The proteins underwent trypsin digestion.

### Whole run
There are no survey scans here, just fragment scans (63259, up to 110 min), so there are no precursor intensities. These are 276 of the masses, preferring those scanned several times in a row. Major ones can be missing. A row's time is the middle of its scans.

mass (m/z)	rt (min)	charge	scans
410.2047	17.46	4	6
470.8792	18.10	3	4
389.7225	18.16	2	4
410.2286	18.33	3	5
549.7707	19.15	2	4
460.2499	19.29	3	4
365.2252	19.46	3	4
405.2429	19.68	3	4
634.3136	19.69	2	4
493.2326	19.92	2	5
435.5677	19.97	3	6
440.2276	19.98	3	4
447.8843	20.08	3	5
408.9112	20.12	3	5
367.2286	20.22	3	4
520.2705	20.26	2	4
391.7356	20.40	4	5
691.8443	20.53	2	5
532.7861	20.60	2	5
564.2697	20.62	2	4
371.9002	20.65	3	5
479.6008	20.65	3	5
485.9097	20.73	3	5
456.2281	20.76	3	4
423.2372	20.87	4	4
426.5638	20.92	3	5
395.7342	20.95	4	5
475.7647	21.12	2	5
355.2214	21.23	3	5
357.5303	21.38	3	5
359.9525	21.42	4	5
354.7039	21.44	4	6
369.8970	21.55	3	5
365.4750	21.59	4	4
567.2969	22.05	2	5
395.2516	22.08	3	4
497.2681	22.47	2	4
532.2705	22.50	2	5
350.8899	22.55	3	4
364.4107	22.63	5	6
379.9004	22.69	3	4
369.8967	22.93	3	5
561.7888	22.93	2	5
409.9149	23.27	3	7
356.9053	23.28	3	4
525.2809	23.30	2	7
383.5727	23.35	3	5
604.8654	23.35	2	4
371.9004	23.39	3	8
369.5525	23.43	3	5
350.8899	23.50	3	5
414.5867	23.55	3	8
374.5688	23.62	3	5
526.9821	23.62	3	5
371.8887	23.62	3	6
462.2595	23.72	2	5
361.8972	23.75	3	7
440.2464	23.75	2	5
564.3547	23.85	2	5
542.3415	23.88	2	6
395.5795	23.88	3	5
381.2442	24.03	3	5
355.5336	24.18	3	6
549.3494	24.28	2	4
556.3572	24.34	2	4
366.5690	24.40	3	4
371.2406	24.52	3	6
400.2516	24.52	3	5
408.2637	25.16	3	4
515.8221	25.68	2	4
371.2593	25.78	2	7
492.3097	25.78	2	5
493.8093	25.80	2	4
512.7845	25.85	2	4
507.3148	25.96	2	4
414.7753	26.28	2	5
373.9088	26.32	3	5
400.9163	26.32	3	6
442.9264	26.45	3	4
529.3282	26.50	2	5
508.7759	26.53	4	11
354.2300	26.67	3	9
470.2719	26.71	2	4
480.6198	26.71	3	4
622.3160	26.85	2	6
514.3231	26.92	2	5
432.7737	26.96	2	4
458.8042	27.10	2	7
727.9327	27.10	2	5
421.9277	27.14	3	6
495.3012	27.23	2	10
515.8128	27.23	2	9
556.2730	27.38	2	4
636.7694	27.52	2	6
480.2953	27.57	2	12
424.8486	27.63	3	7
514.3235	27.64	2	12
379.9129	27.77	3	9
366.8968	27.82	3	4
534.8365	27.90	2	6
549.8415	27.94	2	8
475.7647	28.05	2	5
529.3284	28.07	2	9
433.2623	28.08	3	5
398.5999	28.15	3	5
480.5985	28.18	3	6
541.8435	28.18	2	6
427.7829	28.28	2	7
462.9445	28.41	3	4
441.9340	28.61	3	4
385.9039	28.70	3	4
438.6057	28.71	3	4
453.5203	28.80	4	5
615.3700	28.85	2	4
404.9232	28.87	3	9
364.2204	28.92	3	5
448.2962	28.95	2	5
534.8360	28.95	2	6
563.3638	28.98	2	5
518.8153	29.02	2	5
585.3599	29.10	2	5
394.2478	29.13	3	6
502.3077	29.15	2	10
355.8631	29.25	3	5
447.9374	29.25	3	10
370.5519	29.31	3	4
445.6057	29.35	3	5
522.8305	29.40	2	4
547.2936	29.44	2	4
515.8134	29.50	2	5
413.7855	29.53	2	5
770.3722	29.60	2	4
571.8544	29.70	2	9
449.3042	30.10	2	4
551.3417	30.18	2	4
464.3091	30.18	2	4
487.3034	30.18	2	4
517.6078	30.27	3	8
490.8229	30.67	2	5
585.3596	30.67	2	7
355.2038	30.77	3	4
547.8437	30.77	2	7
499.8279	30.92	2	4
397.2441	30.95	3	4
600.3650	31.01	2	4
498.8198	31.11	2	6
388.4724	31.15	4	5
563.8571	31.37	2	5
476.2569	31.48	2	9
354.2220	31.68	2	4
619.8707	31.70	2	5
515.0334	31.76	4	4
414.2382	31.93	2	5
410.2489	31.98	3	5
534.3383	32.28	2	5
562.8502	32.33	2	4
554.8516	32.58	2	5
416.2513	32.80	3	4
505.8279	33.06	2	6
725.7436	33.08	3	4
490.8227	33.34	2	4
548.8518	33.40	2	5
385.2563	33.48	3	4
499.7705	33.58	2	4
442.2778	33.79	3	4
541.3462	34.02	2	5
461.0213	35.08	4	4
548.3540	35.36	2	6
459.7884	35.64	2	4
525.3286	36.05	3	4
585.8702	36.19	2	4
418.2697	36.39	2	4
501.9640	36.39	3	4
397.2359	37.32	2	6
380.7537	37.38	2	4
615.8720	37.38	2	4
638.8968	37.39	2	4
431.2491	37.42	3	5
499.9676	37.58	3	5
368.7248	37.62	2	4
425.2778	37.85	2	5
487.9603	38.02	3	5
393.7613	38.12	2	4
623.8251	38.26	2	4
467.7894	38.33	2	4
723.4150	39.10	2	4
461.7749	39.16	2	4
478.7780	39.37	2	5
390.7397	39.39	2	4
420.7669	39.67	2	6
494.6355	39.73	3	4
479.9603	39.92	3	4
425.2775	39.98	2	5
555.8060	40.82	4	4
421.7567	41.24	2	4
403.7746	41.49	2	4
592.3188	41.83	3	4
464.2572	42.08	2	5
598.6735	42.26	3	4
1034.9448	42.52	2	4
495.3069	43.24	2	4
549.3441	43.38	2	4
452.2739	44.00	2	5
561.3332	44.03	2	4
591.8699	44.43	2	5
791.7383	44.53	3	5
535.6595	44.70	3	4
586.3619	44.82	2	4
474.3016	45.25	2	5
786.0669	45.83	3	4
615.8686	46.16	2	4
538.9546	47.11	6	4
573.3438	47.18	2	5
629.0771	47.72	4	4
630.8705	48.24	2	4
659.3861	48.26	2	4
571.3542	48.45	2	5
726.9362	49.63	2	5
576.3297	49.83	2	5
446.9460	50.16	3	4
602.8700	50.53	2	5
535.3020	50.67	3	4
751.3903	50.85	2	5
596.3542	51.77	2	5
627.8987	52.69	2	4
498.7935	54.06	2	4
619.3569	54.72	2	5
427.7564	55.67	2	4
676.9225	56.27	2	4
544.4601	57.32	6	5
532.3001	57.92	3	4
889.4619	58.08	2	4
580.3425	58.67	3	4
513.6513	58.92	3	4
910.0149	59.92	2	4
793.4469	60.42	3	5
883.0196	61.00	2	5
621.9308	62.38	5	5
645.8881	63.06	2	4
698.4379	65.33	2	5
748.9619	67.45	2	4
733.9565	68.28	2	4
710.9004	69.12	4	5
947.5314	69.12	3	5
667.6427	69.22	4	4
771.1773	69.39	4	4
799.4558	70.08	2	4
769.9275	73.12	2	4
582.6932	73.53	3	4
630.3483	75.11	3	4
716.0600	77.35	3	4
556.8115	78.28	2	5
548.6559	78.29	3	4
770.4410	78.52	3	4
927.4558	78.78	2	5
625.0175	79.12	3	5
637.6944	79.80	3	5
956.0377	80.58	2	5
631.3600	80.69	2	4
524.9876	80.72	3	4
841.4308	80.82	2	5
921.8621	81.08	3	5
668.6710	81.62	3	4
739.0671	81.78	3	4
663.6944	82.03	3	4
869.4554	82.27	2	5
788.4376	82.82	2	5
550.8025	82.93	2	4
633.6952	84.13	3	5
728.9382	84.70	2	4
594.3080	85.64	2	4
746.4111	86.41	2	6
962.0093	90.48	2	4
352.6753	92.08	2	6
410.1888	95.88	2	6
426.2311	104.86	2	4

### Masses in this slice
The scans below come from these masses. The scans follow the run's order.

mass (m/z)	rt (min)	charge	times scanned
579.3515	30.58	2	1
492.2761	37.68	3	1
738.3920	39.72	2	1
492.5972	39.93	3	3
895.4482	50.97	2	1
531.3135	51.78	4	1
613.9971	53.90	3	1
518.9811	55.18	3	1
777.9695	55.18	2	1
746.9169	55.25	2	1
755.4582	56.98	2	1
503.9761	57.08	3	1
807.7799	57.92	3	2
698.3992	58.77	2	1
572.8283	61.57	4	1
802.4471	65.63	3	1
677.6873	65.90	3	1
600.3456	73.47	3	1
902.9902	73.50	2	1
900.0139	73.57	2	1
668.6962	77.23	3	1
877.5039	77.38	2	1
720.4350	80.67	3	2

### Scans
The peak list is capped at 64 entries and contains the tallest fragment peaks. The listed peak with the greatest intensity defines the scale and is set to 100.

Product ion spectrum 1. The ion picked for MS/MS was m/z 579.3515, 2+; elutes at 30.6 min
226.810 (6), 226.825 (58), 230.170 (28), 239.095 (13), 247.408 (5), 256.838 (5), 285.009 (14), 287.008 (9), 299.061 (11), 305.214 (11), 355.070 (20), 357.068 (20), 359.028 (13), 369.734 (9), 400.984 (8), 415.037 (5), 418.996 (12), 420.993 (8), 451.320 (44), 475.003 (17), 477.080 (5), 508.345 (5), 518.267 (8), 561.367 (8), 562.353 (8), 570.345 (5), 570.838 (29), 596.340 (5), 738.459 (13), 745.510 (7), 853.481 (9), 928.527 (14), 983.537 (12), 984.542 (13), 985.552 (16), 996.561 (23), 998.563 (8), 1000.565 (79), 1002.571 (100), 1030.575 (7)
Candidate: unassigned

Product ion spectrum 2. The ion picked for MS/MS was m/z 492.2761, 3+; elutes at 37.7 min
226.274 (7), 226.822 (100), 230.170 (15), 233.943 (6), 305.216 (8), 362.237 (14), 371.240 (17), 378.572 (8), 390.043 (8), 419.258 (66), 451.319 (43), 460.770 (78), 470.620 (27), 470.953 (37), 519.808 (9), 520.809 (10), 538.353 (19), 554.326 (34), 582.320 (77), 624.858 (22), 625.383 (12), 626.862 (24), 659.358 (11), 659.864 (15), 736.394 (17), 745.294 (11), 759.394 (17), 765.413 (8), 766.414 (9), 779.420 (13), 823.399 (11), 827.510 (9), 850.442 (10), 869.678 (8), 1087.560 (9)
Candidate: [+304.2071]-NYPGNSSK[+304.2071]
P(correct): 99%
Fragment assignments: 305.216: tag ion; 419.258: b1; 451.319: y1; 538.353: y2; 554.326: a2; 582.320: b2; 625.383: y3; 736.394: b4; 779.420: y5-NH3; 850.442: b5

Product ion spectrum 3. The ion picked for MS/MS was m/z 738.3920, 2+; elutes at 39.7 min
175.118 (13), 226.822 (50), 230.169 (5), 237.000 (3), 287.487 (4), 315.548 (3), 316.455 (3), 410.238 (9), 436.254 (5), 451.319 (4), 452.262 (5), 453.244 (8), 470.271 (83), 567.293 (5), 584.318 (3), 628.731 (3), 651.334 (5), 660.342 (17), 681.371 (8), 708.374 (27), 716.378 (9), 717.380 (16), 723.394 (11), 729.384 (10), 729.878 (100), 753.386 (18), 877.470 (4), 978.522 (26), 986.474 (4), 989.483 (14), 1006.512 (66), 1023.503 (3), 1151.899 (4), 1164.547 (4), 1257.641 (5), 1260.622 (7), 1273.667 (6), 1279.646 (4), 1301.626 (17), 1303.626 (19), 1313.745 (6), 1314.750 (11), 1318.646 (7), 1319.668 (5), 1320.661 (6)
Candidate: [+304.2071]-MMRPGEPPTR
P(correct): 99%
Fragment assignments: 175.118: y1; 436.254: b1; 452.262: y4-H2O; 453.244: y4-NH3; 470.271: y4; 567.293: b2; 651.334: b9^2+; 723.394: b3; 729.384: p-H2O^2+; 729.878: p-NH3^2+; 753.386: y7; 877.470: b5; 978.522: a6; 989.483: b6-NH3; 1006.512: b6; 1023.503: y9-NH3

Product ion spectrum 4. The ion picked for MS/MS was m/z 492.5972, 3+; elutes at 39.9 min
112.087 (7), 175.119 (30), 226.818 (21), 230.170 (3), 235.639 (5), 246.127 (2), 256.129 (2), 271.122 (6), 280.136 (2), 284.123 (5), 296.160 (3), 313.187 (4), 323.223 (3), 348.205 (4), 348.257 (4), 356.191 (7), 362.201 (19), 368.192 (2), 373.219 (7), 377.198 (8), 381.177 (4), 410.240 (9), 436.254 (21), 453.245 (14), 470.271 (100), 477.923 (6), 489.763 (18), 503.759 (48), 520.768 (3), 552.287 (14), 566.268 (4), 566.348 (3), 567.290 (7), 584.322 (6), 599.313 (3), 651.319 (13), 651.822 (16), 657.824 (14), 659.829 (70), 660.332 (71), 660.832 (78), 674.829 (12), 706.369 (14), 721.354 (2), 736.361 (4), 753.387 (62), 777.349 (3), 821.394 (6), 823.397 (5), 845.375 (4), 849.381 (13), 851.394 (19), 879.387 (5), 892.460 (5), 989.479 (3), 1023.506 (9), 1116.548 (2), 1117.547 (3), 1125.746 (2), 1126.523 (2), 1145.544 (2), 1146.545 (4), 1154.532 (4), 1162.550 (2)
Same neutral mass as scan 3, at another charge and at about the same time. Shared peaks include that scan's b1, b2, y1, y4 and y7.
Candidate: [+304.2071]-MMRPGEPPTR
P(correct): 99%
Fragment assignments: 112.087: R-NH3 immonium; 175.119: y1; 235.639: y4^2+; 284.123: internal PGE; 296.160: internal PPT; 356.191: y3-NH3; 362.201: b3^2+; 368.192: y7-H2O^2+; 373.219: y3; 377.198: y7^2+; 381.177: internal PGEP; 436.254: b1; 453.245: y4-NH3; 470.271: y4; 503.759: b6^2+; 520.768: y9^2+; 552.287: b7^2+; 567.290: b2; 599.313: y5; 706.369: b3-NH3; 736.361: y7-NH3; 753.387: y7; 892.460: y8-NH3; 989.479: b6-NH3; 1023.506: y9-NH3

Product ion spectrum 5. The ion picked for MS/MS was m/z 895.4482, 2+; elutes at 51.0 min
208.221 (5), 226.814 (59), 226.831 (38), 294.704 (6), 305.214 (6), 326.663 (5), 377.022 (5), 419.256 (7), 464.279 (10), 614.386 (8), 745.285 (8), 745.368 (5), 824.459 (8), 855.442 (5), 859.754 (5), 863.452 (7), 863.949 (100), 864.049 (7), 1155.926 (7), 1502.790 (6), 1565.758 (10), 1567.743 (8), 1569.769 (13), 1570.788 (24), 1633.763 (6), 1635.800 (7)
Candidate: no peptide assigned

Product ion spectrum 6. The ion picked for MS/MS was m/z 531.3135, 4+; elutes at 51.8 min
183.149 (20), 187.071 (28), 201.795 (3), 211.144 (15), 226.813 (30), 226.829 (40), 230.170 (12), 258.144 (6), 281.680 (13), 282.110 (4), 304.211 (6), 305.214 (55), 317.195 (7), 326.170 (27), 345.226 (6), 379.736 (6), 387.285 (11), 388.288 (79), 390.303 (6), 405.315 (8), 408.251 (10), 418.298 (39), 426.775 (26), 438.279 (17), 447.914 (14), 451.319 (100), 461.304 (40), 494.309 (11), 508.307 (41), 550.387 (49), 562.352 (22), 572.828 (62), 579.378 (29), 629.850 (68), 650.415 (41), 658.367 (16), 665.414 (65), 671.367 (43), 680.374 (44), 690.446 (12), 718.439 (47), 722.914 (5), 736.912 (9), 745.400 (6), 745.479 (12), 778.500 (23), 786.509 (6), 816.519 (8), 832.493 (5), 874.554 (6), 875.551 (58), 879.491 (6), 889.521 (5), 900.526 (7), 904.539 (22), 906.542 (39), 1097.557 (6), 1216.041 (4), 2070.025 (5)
Candidate: [+304.2071]-DK[+304.2071]YENTLAQK[+304.2071]
P(correct): 99%
Fragment assignments: 281.680: y2-NH3^2+; 305.214: tag ion; 317.195: y3-NH3^2+; 426.775: b2^2+; 451.319: y1; 508.307: b3^2+; 562.352: y2-NH3; 572.828: b4^2+; 579.378: y2; 629.850: b5^2+; 650.415: y3; 671.367: b6-H2O^2+; 680.374: b6^2+; 736.912: b7^2+

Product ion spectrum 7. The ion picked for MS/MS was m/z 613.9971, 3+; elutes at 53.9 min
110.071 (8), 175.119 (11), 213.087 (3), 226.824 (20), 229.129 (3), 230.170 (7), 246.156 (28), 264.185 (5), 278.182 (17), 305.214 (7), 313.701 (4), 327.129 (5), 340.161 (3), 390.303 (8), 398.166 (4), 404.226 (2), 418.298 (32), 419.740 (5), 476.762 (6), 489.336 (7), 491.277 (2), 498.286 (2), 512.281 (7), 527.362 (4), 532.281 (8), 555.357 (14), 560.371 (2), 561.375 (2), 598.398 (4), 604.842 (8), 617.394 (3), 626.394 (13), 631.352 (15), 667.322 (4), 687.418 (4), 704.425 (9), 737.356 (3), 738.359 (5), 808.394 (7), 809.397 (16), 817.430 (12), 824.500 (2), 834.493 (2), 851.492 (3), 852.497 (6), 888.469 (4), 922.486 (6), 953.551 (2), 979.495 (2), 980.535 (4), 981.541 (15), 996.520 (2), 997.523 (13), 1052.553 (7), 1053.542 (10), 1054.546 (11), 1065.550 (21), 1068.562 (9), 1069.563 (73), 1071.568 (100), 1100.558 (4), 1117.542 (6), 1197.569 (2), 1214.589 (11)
Candidate: [+304.2071]-LHAPDNAWVQQTR
P(correct): 99%
Fragment assignments: 110.071: H immonium; 175.119: y1; 278.182: b2^2+; 305.214: tag ion; 313.701: b3^2+; 327.129: internal PDN; 390.303: a1; 398.166: internal APDN; 404.226: y3; 418.298: b1; 419.740: b5^2+; 476.762: b6^2+; 512.281: b7^2+; 527.362: a2; 532.281: y4; 555.357: b2; 598.398: a3; 626.394: b3; 631.352: y5; 817.430: y6; 888.469: y7; 1117.542: y9; 1197.569: y10-NH3; 1214.589: y10
Another precursor seems to contribute: [+304.2071]-LAAGSFEAR (2+, m/z 613.35): 246.156: y2; 489.336: b2; 560.371: b3; 617.394: b4; 704.425: b5; 737.356: y7; 808.394: y8; 851.492: b6; 980.535: b7

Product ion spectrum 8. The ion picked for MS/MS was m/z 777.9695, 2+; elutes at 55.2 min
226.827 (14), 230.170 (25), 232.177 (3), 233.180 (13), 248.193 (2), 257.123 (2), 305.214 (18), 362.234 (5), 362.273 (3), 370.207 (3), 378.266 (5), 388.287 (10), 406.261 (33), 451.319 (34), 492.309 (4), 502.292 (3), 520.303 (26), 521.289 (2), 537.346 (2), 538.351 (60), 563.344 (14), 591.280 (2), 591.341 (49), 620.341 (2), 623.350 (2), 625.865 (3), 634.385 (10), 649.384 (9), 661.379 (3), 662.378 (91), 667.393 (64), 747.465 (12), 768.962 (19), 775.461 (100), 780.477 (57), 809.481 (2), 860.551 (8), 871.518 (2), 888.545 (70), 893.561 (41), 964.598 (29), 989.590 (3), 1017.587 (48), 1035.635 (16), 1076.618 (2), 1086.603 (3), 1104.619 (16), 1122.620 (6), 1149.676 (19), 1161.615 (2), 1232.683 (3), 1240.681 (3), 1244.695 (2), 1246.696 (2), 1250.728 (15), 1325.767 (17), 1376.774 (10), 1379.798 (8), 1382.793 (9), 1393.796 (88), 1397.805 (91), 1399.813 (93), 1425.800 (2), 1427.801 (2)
Candidate: [+304.2071]-TNAALIESK[+304.2071]
P(correct): 99%
Fragment assignments: 257.123: internal NAA; 305.214: tag ion; 370.207: internal NAAL; 378.266: a1; 406.261: b1; 451.319: y1; 492.309: a2; 502.292: b2-H2O; 520.303: b2; 538.351: y2; 563.344: a3; 591.341: b3; 634.385: a4; 649.384: y3-H2O; 662.378: b4; 667.393: y3; 747.465: a5; 768.962: p-H2O^2+; 775.461: b5; 780.477: y4; 860.551: a6; 871.518: b6-NH3; 888.545: b6; 893.561: y5; 964.598: y6; 989.590: a7; 1017.587: b7; 1035.635: y7; 1076.618: a8; 1086.603: b8-H2O; 1104.619: b8; 1149.676: y8

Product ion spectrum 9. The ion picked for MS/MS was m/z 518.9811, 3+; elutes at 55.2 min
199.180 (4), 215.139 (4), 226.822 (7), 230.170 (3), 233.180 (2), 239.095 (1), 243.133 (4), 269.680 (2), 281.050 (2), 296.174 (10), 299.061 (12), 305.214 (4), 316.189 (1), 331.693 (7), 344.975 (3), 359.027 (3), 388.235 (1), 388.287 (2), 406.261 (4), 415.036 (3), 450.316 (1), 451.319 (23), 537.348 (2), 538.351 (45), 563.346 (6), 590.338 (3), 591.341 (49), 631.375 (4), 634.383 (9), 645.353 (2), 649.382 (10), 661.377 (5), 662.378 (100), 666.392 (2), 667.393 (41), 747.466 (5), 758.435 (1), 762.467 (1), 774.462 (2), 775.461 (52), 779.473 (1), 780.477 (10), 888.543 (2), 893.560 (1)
The same neutral mass as scan 8, in a different charge state and at about the same time. The peaks in common include that scan's b4, b5, b6, y1, y2, y3, y4 and y5.
Candidate: [+304.2071]-TNAALIESK[+304.2071]
P(correct): 99%
Fragment assignments: 215.139: internal IE-CO; 243.133: internal IE; 269.680: y2^2+; 305.214: tag ion; 406.261: b1; 451.319: y1; 538.351: y2; 563.346: a3; 591.341: b3; 634.383: a4; 645.353: b4-NH3; 649.382: y3-H2O; 662.378: b4; 667.393: y3; 747.466: a5; 758.435: b5-NH3; 762.467: y4-H2O; 775.461: b5; 780.477: y4; 888.543: b6; 893.560: y5

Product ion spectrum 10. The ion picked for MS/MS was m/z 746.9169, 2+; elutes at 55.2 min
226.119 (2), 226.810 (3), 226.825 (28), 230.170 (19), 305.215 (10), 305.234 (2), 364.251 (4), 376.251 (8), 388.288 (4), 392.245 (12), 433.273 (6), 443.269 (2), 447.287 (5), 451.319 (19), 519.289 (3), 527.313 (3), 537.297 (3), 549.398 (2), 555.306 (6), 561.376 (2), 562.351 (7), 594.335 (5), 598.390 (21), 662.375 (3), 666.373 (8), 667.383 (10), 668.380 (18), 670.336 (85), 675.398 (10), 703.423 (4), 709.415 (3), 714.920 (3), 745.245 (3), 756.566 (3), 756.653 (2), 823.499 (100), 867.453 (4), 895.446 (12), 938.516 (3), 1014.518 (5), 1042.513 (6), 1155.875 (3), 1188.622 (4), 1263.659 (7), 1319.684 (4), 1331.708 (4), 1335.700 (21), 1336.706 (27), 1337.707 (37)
Candidate: [+304.2071]-SYDPQFK[+304.2071]
P(correct): 98%
Fragment assignments: 226.119: internal PQ; 305.215: tag ion; 364.251: a1; 392.245: b1; 451.319: y1; 527.313: a2; 537.297: b2-H2O; 555.306: b2; 598.390: y2; 670.336: b3; 709.415: y3-NH3; 823.499: y4; 867.453: a5; 895.446: b5; 938.516: y5; 1014.518: a6; 1042.513: b6

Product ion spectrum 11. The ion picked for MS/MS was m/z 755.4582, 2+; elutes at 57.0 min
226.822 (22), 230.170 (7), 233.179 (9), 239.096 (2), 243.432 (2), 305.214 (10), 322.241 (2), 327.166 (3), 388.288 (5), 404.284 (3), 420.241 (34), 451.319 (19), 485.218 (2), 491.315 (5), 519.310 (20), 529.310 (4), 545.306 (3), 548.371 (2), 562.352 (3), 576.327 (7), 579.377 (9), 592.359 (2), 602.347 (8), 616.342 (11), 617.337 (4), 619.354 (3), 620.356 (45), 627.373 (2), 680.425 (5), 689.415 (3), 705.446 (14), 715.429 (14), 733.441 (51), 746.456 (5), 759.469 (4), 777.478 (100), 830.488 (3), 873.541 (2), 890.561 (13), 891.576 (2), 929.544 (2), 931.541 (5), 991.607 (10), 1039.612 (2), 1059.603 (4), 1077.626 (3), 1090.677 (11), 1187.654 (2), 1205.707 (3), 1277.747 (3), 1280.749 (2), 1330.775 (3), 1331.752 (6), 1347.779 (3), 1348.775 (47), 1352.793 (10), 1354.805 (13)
Candidate: [+304.2071]-DVTLPTQK[+304.2071]
P(correct): 99%
Fragment assignments: 305.214: tag ion; 327.166: internal PTQ; 420.241: b1; 451.319: y1; 491.315: a2; 519.310: b2; 562.352: y2-NH3; 579.377: y2; 592.359: a3; 602.347: b3-H2O; 620.356: b3; 680.425: y3; 705.446: a4; 715.429: b4-H2O; 733.441: b4; 746.456: p-H2O^2+; 759.469: y4-H2O; 777.478: y4; 830.488: b5; 873.541: y5-NH3; 890.561: y5; 931.541: b6; 991.607: y6; 1059.603: b7; 1090.677: y7

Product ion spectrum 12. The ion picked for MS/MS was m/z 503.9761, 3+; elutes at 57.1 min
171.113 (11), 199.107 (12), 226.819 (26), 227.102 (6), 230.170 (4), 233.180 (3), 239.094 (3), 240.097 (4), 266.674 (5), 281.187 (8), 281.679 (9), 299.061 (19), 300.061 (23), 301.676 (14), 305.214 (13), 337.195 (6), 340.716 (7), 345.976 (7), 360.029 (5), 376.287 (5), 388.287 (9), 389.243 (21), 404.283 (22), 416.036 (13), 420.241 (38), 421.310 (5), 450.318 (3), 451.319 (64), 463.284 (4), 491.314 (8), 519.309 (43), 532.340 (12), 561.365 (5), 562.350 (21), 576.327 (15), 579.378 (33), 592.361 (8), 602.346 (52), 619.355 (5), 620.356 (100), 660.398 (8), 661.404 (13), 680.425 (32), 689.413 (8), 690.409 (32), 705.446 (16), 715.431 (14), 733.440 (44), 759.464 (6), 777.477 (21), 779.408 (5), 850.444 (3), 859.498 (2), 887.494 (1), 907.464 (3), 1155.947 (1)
Same neutral mass as scan 11, at another charge and at about the same time. The peaks in common include that scan's b1, b2, b3, b4, y1, y2, y3 and y4.
Candidate: [+304.2071]-DVTLPTQK[+304.2071]
P(correct): 99%
Fragment assignments: 171.113: internal PT-CO; 199.107: internal PT; 281.679: y2-NH3^2+; 305.214: tag ion; 340.716: y3^2+; 389.243: y4^2+; 420.241: b1; 451.319: y1; 491.314: a2; 519.309: b2; 561.365: y2-H2O; 562.350: y2-NH3; 579.378: y2; 592.361: a3; 602.346: b3-H2O; 620.356: b3; 680.425: y3; 705.446: a4; 715.431: b4-H2O; 733.440: b4; 759.464: y4-H2O; 777.477: y4

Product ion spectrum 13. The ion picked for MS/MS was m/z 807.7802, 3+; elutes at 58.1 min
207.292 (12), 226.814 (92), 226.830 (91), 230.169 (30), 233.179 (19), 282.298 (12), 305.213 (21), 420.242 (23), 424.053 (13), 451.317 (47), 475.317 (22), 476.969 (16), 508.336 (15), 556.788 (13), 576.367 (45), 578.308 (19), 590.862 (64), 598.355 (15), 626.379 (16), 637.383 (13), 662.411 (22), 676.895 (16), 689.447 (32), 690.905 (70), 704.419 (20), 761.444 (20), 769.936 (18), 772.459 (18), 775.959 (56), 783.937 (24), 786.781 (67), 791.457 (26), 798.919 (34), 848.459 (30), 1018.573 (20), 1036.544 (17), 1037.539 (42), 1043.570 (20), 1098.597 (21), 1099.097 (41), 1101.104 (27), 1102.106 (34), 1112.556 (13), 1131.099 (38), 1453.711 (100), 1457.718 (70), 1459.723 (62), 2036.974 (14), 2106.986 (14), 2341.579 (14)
Candidate: [+304.2071]-K[+304.2071]GGLTDAEWEQM[+15.9949]K[+304.2071]
P(correct): 99%
Fragment assignments: 305.213: tag ion; 451.317: y1; 590.862: b6^2+; 598.355: y2; 626.379: b7^2+; 662.411: y3-CH4SO; 690.905: b8^2+; 783.937: b9^2+; 791.457: y4-CH4SO; 848.459: b10^2+; 1457.718: y9

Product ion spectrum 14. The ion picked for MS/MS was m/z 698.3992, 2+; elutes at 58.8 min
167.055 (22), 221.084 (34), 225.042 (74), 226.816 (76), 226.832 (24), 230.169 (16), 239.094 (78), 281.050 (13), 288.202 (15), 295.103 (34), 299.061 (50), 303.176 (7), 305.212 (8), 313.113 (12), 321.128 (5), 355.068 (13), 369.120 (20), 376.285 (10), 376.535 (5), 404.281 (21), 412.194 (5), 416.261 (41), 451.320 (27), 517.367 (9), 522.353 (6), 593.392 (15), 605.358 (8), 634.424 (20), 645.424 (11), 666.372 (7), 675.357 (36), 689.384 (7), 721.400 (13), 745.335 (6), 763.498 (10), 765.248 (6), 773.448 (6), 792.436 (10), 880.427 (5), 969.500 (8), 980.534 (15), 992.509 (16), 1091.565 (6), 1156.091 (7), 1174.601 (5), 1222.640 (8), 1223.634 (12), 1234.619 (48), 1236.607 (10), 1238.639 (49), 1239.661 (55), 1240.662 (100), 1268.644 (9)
Candidate: [+304.2071]-VLQYGDIQR
P(correct): 90%
Fragment assignments: 303.176: y2; 305.212: tag ion; 376.285: a1; 404.281: b1; 416.261: y3; 517.367: b2; 645.424: b3; 689.384: p-H2O^2+; 980.534: b6; 992.509: y8

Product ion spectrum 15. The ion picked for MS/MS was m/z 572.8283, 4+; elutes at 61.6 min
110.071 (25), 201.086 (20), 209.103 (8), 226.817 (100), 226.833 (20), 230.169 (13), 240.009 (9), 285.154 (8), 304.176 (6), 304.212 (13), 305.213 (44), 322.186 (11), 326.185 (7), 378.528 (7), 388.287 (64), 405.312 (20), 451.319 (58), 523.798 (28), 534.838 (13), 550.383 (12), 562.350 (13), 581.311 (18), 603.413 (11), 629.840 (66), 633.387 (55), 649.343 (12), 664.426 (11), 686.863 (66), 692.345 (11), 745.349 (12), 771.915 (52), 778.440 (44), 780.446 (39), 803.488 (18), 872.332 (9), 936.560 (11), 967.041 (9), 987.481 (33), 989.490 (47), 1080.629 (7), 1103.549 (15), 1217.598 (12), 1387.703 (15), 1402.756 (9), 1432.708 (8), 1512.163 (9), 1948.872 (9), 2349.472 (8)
Candidate: AEK[+304.2071]LGINPDFYEK[+304.2071]R
P(correct): 99%
Fragment assignments: 201.086: b2; 285.154: internal GIN; 304.212: y2^2+; 305.213: tag ion; 523.798: y5^2+; 581.311: y6^2+; 603.413: internal K[+304.2071]LG; 629.840: y7^2+; 633.387: b3; 686.863: y8^2+; 771.915: y10^2+; 803.488: b5

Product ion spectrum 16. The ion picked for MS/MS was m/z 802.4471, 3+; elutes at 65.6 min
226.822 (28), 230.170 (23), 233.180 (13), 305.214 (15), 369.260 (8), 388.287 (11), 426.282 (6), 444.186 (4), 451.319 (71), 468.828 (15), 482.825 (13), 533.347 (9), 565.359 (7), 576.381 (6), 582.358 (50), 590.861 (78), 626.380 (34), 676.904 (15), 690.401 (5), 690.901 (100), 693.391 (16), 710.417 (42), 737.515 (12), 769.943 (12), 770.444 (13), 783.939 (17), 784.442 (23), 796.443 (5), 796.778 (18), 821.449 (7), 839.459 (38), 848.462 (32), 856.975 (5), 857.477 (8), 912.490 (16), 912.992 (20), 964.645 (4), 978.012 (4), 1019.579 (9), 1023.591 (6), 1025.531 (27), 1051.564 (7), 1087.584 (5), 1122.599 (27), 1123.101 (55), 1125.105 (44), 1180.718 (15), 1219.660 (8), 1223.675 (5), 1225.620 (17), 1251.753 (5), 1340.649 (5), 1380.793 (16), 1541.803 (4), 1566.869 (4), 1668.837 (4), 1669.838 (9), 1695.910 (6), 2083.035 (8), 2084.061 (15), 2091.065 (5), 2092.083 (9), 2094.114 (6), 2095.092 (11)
Relative to scan 13, the neutral mass is about 16.00 Da lighter. Shared peaks include scan 13's b6^2+, b7^2+, b8^2+, b9^2+, b10^2+ and y1. Moved by the same mass: scan 13's y2 to 582.358.
Candidate: [+304.2071]-K[+304.2071]GGLTDAEWEQMK[+304.2071]
P(correct): 99%
Fragment assignments: 305.214: tag ion; 369.260: b1^2+; 426.282: b3^2+; 444.186: internal WEQ; 451.319: y1; 482.825: b4^2+; 533.347: b5^2+; 582.358: y2; 590.861: b6^2+; 626.380: b7^2+; 690.901: b8^2+; 693.391: y3-NH3; 710.417: y3; 737.515: b1; 783.939: b9^2+; 784.442: b9^2+ M+1; 796.443: p-H2O^3+; 796.778: p-NH3^3+; 821.449: y4-H2O; 839.459: y4; 848.462: b10^2+; 912.490: b11^2+; 912.992: b11^2+ M+1; 964.645: b4; 978.012: b12^2+; 1025.531: y5; 1180.718: b6; 1225.620: y7; 1251.753: b7; 1340.649: y8; 1380.793: b8; 1566.869: b9; 1695.910: b10

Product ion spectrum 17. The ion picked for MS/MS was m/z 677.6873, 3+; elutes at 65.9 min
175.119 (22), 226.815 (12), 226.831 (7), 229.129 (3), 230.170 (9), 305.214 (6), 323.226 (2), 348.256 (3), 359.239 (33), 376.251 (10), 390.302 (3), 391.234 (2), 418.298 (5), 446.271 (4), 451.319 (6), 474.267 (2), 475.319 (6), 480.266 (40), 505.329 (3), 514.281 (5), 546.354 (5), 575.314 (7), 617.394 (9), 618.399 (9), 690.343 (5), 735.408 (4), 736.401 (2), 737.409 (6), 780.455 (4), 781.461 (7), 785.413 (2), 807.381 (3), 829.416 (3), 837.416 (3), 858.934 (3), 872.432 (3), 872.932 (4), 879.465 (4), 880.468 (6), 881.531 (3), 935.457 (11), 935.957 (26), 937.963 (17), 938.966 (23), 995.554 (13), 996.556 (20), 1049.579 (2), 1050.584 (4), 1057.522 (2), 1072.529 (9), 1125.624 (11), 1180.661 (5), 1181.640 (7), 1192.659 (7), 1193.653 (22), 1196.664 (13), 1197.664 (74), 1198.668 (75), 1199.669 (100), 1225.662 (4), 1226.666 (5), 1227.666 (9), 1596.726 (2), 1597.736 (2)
Candidate: [+304.2071]-ISMTYGDLRDESALR
P(correct): 99%
Fragment assignments: 175.119: y1; 305.214: tag ion; 359.239: y3; 390.302: a1; 418.298: b1; 446.271: y4; 480.266: y8^2+; 505.329: b2; 575.314: y5; 690.343: y6; 807.381: y14^2+; 829.416: y7-NH3; 872.432: b13^2+; 872.932: b13^2+ M+1; 1057.522: y9-NH3; 1072.529: b7; 1596.726: y14-NH3; 1597.736: y14-NH3 M+1
Another precursor seems to contribute: [+304.2071]-AVAAYVDIAR (2+, m/z 676.90): 474.267: y4; 475.319: b2; 546.354: b3; 617.394: b4; 736.401: y6; 780.455: b5

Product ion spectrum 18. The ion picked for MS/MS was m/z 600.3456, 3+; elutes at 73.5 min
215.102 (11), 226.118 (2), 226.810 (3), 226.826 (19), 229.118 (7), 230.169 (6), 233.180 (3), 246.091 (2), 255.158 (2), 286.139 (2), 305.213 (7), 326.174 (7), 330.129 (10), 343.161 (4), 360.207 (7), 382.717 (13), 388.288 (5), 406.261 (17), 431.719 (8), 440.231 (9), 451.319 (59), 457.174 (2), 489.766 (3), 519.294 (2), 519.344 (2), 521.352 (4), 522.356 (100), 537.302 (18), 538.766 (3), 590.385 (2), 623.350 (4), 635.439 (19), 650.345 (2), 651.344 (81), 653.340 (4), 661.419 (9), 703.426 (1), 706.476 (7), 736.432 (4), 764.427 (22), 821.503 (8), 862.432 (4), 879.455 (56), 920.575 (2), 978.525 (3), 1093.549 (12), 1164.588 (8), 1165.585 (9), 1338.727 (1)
Candidate: [+304.2071]-TMNIDVDAIAK[+304.2071]
P(correct): 99%
Fragment assignments: 215.102: internal DV; 229.118: internal ID; 246.091: internal MN; 286.139: internal VDA; 305.213: tag ion; 330.129: internal DVD; 343.161: internal NID; 406.261: b1; 451.319: y1; 519.294: b2-H2O; 522.356: y2; 537.302: b2; 623.350: a3; 635.439: y3; 651.344: b3; 706.476: y4; 736.432: a4; 764.427: b4; 821.503: y5; 862.432: b5-NH3; 879.455: b5; 920.575: y6; 978.525: b6; 1093.549: b7; 1164.588: b8; 1165.585: b8 M+1

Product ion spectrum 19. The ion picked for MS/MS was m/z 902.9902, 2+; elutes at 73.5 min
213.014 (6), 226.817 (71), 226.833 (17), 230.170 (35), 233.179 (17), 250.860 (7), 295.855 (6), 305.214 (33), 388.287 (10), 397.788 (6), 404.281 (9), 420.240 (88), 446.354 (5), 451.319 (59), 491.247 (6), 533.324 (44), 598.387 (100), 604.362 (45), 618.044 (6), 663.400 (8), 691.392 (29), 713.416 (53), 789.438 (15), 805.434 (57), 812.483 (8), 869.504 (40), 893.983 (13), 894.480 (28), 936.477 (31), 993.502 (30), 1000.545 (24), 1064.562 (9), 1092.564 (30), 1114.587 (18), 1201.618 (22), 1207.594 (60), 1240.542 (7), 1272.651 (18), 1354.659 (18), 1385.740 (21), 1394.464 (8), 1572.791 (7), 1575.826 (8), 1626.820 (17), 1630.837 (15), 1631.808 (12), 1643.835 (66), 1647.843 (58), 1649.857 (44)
Candidate: [+304.2071]-DLASNMGVDFK[+304.2071]
P(correct): 99%
Fragment assignments: 305.214: tag ion; 420.240: b1; 451.319: y1; 533.324: b2; 598.387: y2; 604.362: b3; 663.400: a4; 691.392: b4; 713.416: y3; 805.434: b5; 812.483: y4; 869.504: y5; 893.983: p-H2O^2+; 894.480: p-NH3^2+; 936.477: b6; 993.502: b7; 1000.545: y6; 1092.564: b8; 1114.587: y7; 1201.618: y8; 1207.594: b9; 1272.651: y9; 1354.659: b10; 1385.740: y10

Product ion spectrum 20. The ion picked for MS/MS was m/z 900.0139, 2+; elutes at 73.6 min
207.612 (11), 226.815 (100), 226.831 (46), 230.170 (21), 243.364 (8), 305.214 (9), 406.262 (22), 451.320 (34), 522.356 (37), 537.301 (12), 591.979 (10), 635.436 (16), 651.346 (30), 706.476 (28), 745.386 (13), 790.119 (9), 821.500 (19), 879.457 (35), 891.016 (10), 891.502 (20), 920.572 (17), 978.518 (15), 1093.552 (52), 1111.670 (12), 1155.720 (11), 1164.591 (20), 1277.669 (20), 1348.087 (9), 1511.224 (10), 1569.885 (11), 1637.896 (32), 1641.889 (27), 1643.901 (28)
The same neutral mass as scan 18, in a different charge state and at about the same time. Recurring here: scan 18's b7, b8, y1, y2, y3, y4, y5 and y6.
Candidate: [+304.2071]-TMNIDVDAIAK[+304.2071]
P(correct): 99%
Fragment assignments: 305.214: tag ion; 406.262: b1; 451.320: y1; 522.356: y2; 537.301: b2; 635.436: y3; 651.346: b3; 706.476: y4; 821.500: y5; 879.457: b5; 891.016: p-H2O^2+; 891.502: p-NH3^2+; 920.572: y6; 978.518: b6; 1093.552: b7; 1164.591: b8; 1277.669: b9

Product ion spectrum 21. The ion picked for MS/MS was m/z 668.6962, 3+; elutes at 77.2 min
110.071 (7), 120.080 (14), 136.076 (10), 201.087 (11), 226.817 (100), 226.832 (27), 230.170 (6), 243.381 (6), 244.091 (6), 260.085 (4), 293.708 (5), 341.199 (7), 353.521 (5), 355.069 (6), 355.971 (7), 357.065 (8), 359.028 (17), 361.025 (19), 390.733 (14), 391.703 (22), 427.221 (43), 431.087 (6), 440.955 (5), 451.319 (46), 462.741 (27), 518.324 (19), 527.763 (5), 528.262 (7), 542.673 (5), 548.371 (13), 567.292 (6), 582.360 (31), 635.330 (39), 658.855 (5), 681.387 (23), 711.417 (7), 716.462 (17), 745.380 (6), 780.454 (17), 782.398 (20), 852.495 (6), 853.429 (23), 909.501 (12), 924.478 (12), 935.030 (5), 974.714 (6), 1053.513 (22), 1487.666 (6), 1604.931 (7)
Candidate: [+304.2071]-TNDFAAEVAAQMK[+304.2071]
P(correct): 99%
Fragment assignments: 120.080: F immonium; 451.319: y1; 582.360: y2; 635.330: b3; 782.398: b4; 852.495: y5; 853.429: b5; 924.478: b6; 1053.513: b7

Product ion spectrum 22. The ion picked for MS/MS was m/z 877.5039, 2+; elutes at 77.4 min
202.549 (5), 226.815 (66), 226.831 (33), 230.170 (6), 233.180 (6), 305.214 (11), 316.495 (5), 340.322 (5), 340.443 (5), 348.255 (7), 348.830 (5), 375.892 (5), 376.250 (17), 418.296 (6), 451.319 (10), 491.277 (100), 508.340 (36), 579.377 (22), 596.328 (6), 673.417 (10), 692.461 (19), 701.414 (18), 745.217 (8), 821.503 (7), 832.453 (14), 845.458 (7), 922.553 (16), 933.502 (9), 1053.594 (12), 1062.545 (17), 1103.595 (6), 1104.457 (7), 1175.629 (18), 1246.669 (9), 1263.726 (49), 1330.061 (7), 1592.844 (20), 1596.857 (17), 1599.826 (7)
Candidate: [+304.2071]-ADPLMTELAGK[+304.2071]
P(correct): 99%
Fragment assignments: 305.214: tag ion; 348.255: a1; 376.250: b1; 451.319: y1; 491.277: b2; 508.340: y2; 579.377: y3; 673.417: a4; 692.461: y4; 701.414: b4; 821.503: y5; 832.453: b5; 922.553: y6; 933.502: b6; 1053.594: y7; 1062.545: b7; 1175.629: b8; 1246.669: b9; 1263.726: y9

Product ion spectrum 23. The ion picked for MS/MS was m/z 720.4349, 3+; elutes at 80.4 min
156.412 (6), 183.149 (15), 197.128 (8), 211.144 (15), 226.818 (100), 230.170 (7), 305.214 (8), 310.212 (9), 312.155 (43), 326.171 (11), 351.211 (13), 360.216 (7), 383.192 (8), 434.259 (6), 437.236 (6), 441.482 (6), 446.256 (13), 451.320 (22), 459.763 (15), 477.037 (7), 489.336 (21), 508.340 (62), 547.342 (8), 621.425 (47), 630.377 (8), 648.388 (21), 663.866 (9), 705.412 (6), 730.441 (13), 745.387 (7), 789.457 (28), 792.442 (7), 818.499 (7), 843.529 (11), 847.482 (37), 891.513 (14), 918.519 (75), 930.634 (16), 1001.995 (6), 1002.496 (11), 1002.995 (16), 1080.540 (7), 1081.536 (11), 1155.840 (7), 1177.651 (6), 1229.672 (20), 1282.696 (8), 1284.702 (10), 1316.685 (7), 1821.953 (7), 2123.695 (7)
Candidate: [+304.2071]-Q[+0.9840]LTAQAPVDPIVLGK[+304.2071]
P(correct): 99%
Fragment assignments: 305.214: tag ion; 310.212: internal PIV; 312.155: internal PVD; 326.171: internal DPI; 383.192: internal APVD; 434.259: b1; 451.320: y1; 508.340: y2; 547.342: b2; 621.425: y3; 630.377: b3-H2O; 648.388: b3; 847.482: b5; 918.519: b6; 930.634: y6; 1229.672: b9

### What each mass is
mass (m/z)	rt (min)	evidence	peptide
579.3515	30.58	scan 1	unassigned
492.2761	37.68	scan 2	[+304.2071]-NYPGNSSK[+304.2071]
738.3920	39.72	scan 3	[+304.2071]-MMRPGEPPTR
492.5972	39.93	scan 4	[+304.2071]-MMRPGEPPTR
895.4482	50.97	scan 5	unassigned
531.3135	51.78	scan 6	[+304.2071]-DK[+304.2071]YENTLAQK[+304.2071]
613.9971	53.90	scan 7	[+304.2071]-LHAPDNAWVQQTR
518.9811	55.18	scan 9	[+304.2071]-TNAALIESK[+304.2071]
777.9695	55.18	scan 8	[+304.2071]-TNAALIESK[+304.2071]
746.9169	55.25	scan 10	[+304.2071]-SYDPQFK[+304.2071]
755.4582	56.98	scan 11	[+304.2071]-DVTLPTQK[+304.2071]
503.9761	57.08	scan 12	[+304.2071]-DVTLPTQK[+304.2071]
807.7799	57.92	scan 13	[+304.2071]-K[+304.2071]GGLTDAEWEQM[+15.9949]K[+304.2071]
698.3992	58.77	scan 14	[+304.2071]-VLQYGDIQR
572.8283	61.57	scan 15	AEK[+304.2071]LGINPDFYEK[+304.2071]R
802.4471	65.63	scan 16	[+304.2071]-K[+304.2071]GGLTDAEWEQMK[+304.2071]
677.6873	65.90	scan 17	[+304.2071]-ISMTYGDLRDESALR
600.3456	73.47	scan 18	[+304.2071]-TMNIDVDAIAK[+304.2071]
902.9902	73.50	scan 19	[+304.2071]-DLASNMGVDFK[+304.2071]
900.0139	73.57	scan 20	[+304.2071]-TMNIDVDAIAK[+304.2071]
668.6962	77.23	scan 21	[+304.2071]-TNDFAAEVAAQMK[+304.2071]
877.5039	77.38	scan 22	[+304.2071]-ADPLMTELAGK[+304.2071]
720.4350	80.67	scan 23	[+304.2071]-Q[+0.9840]LTAQAPVDPIVLGK[+304.2071]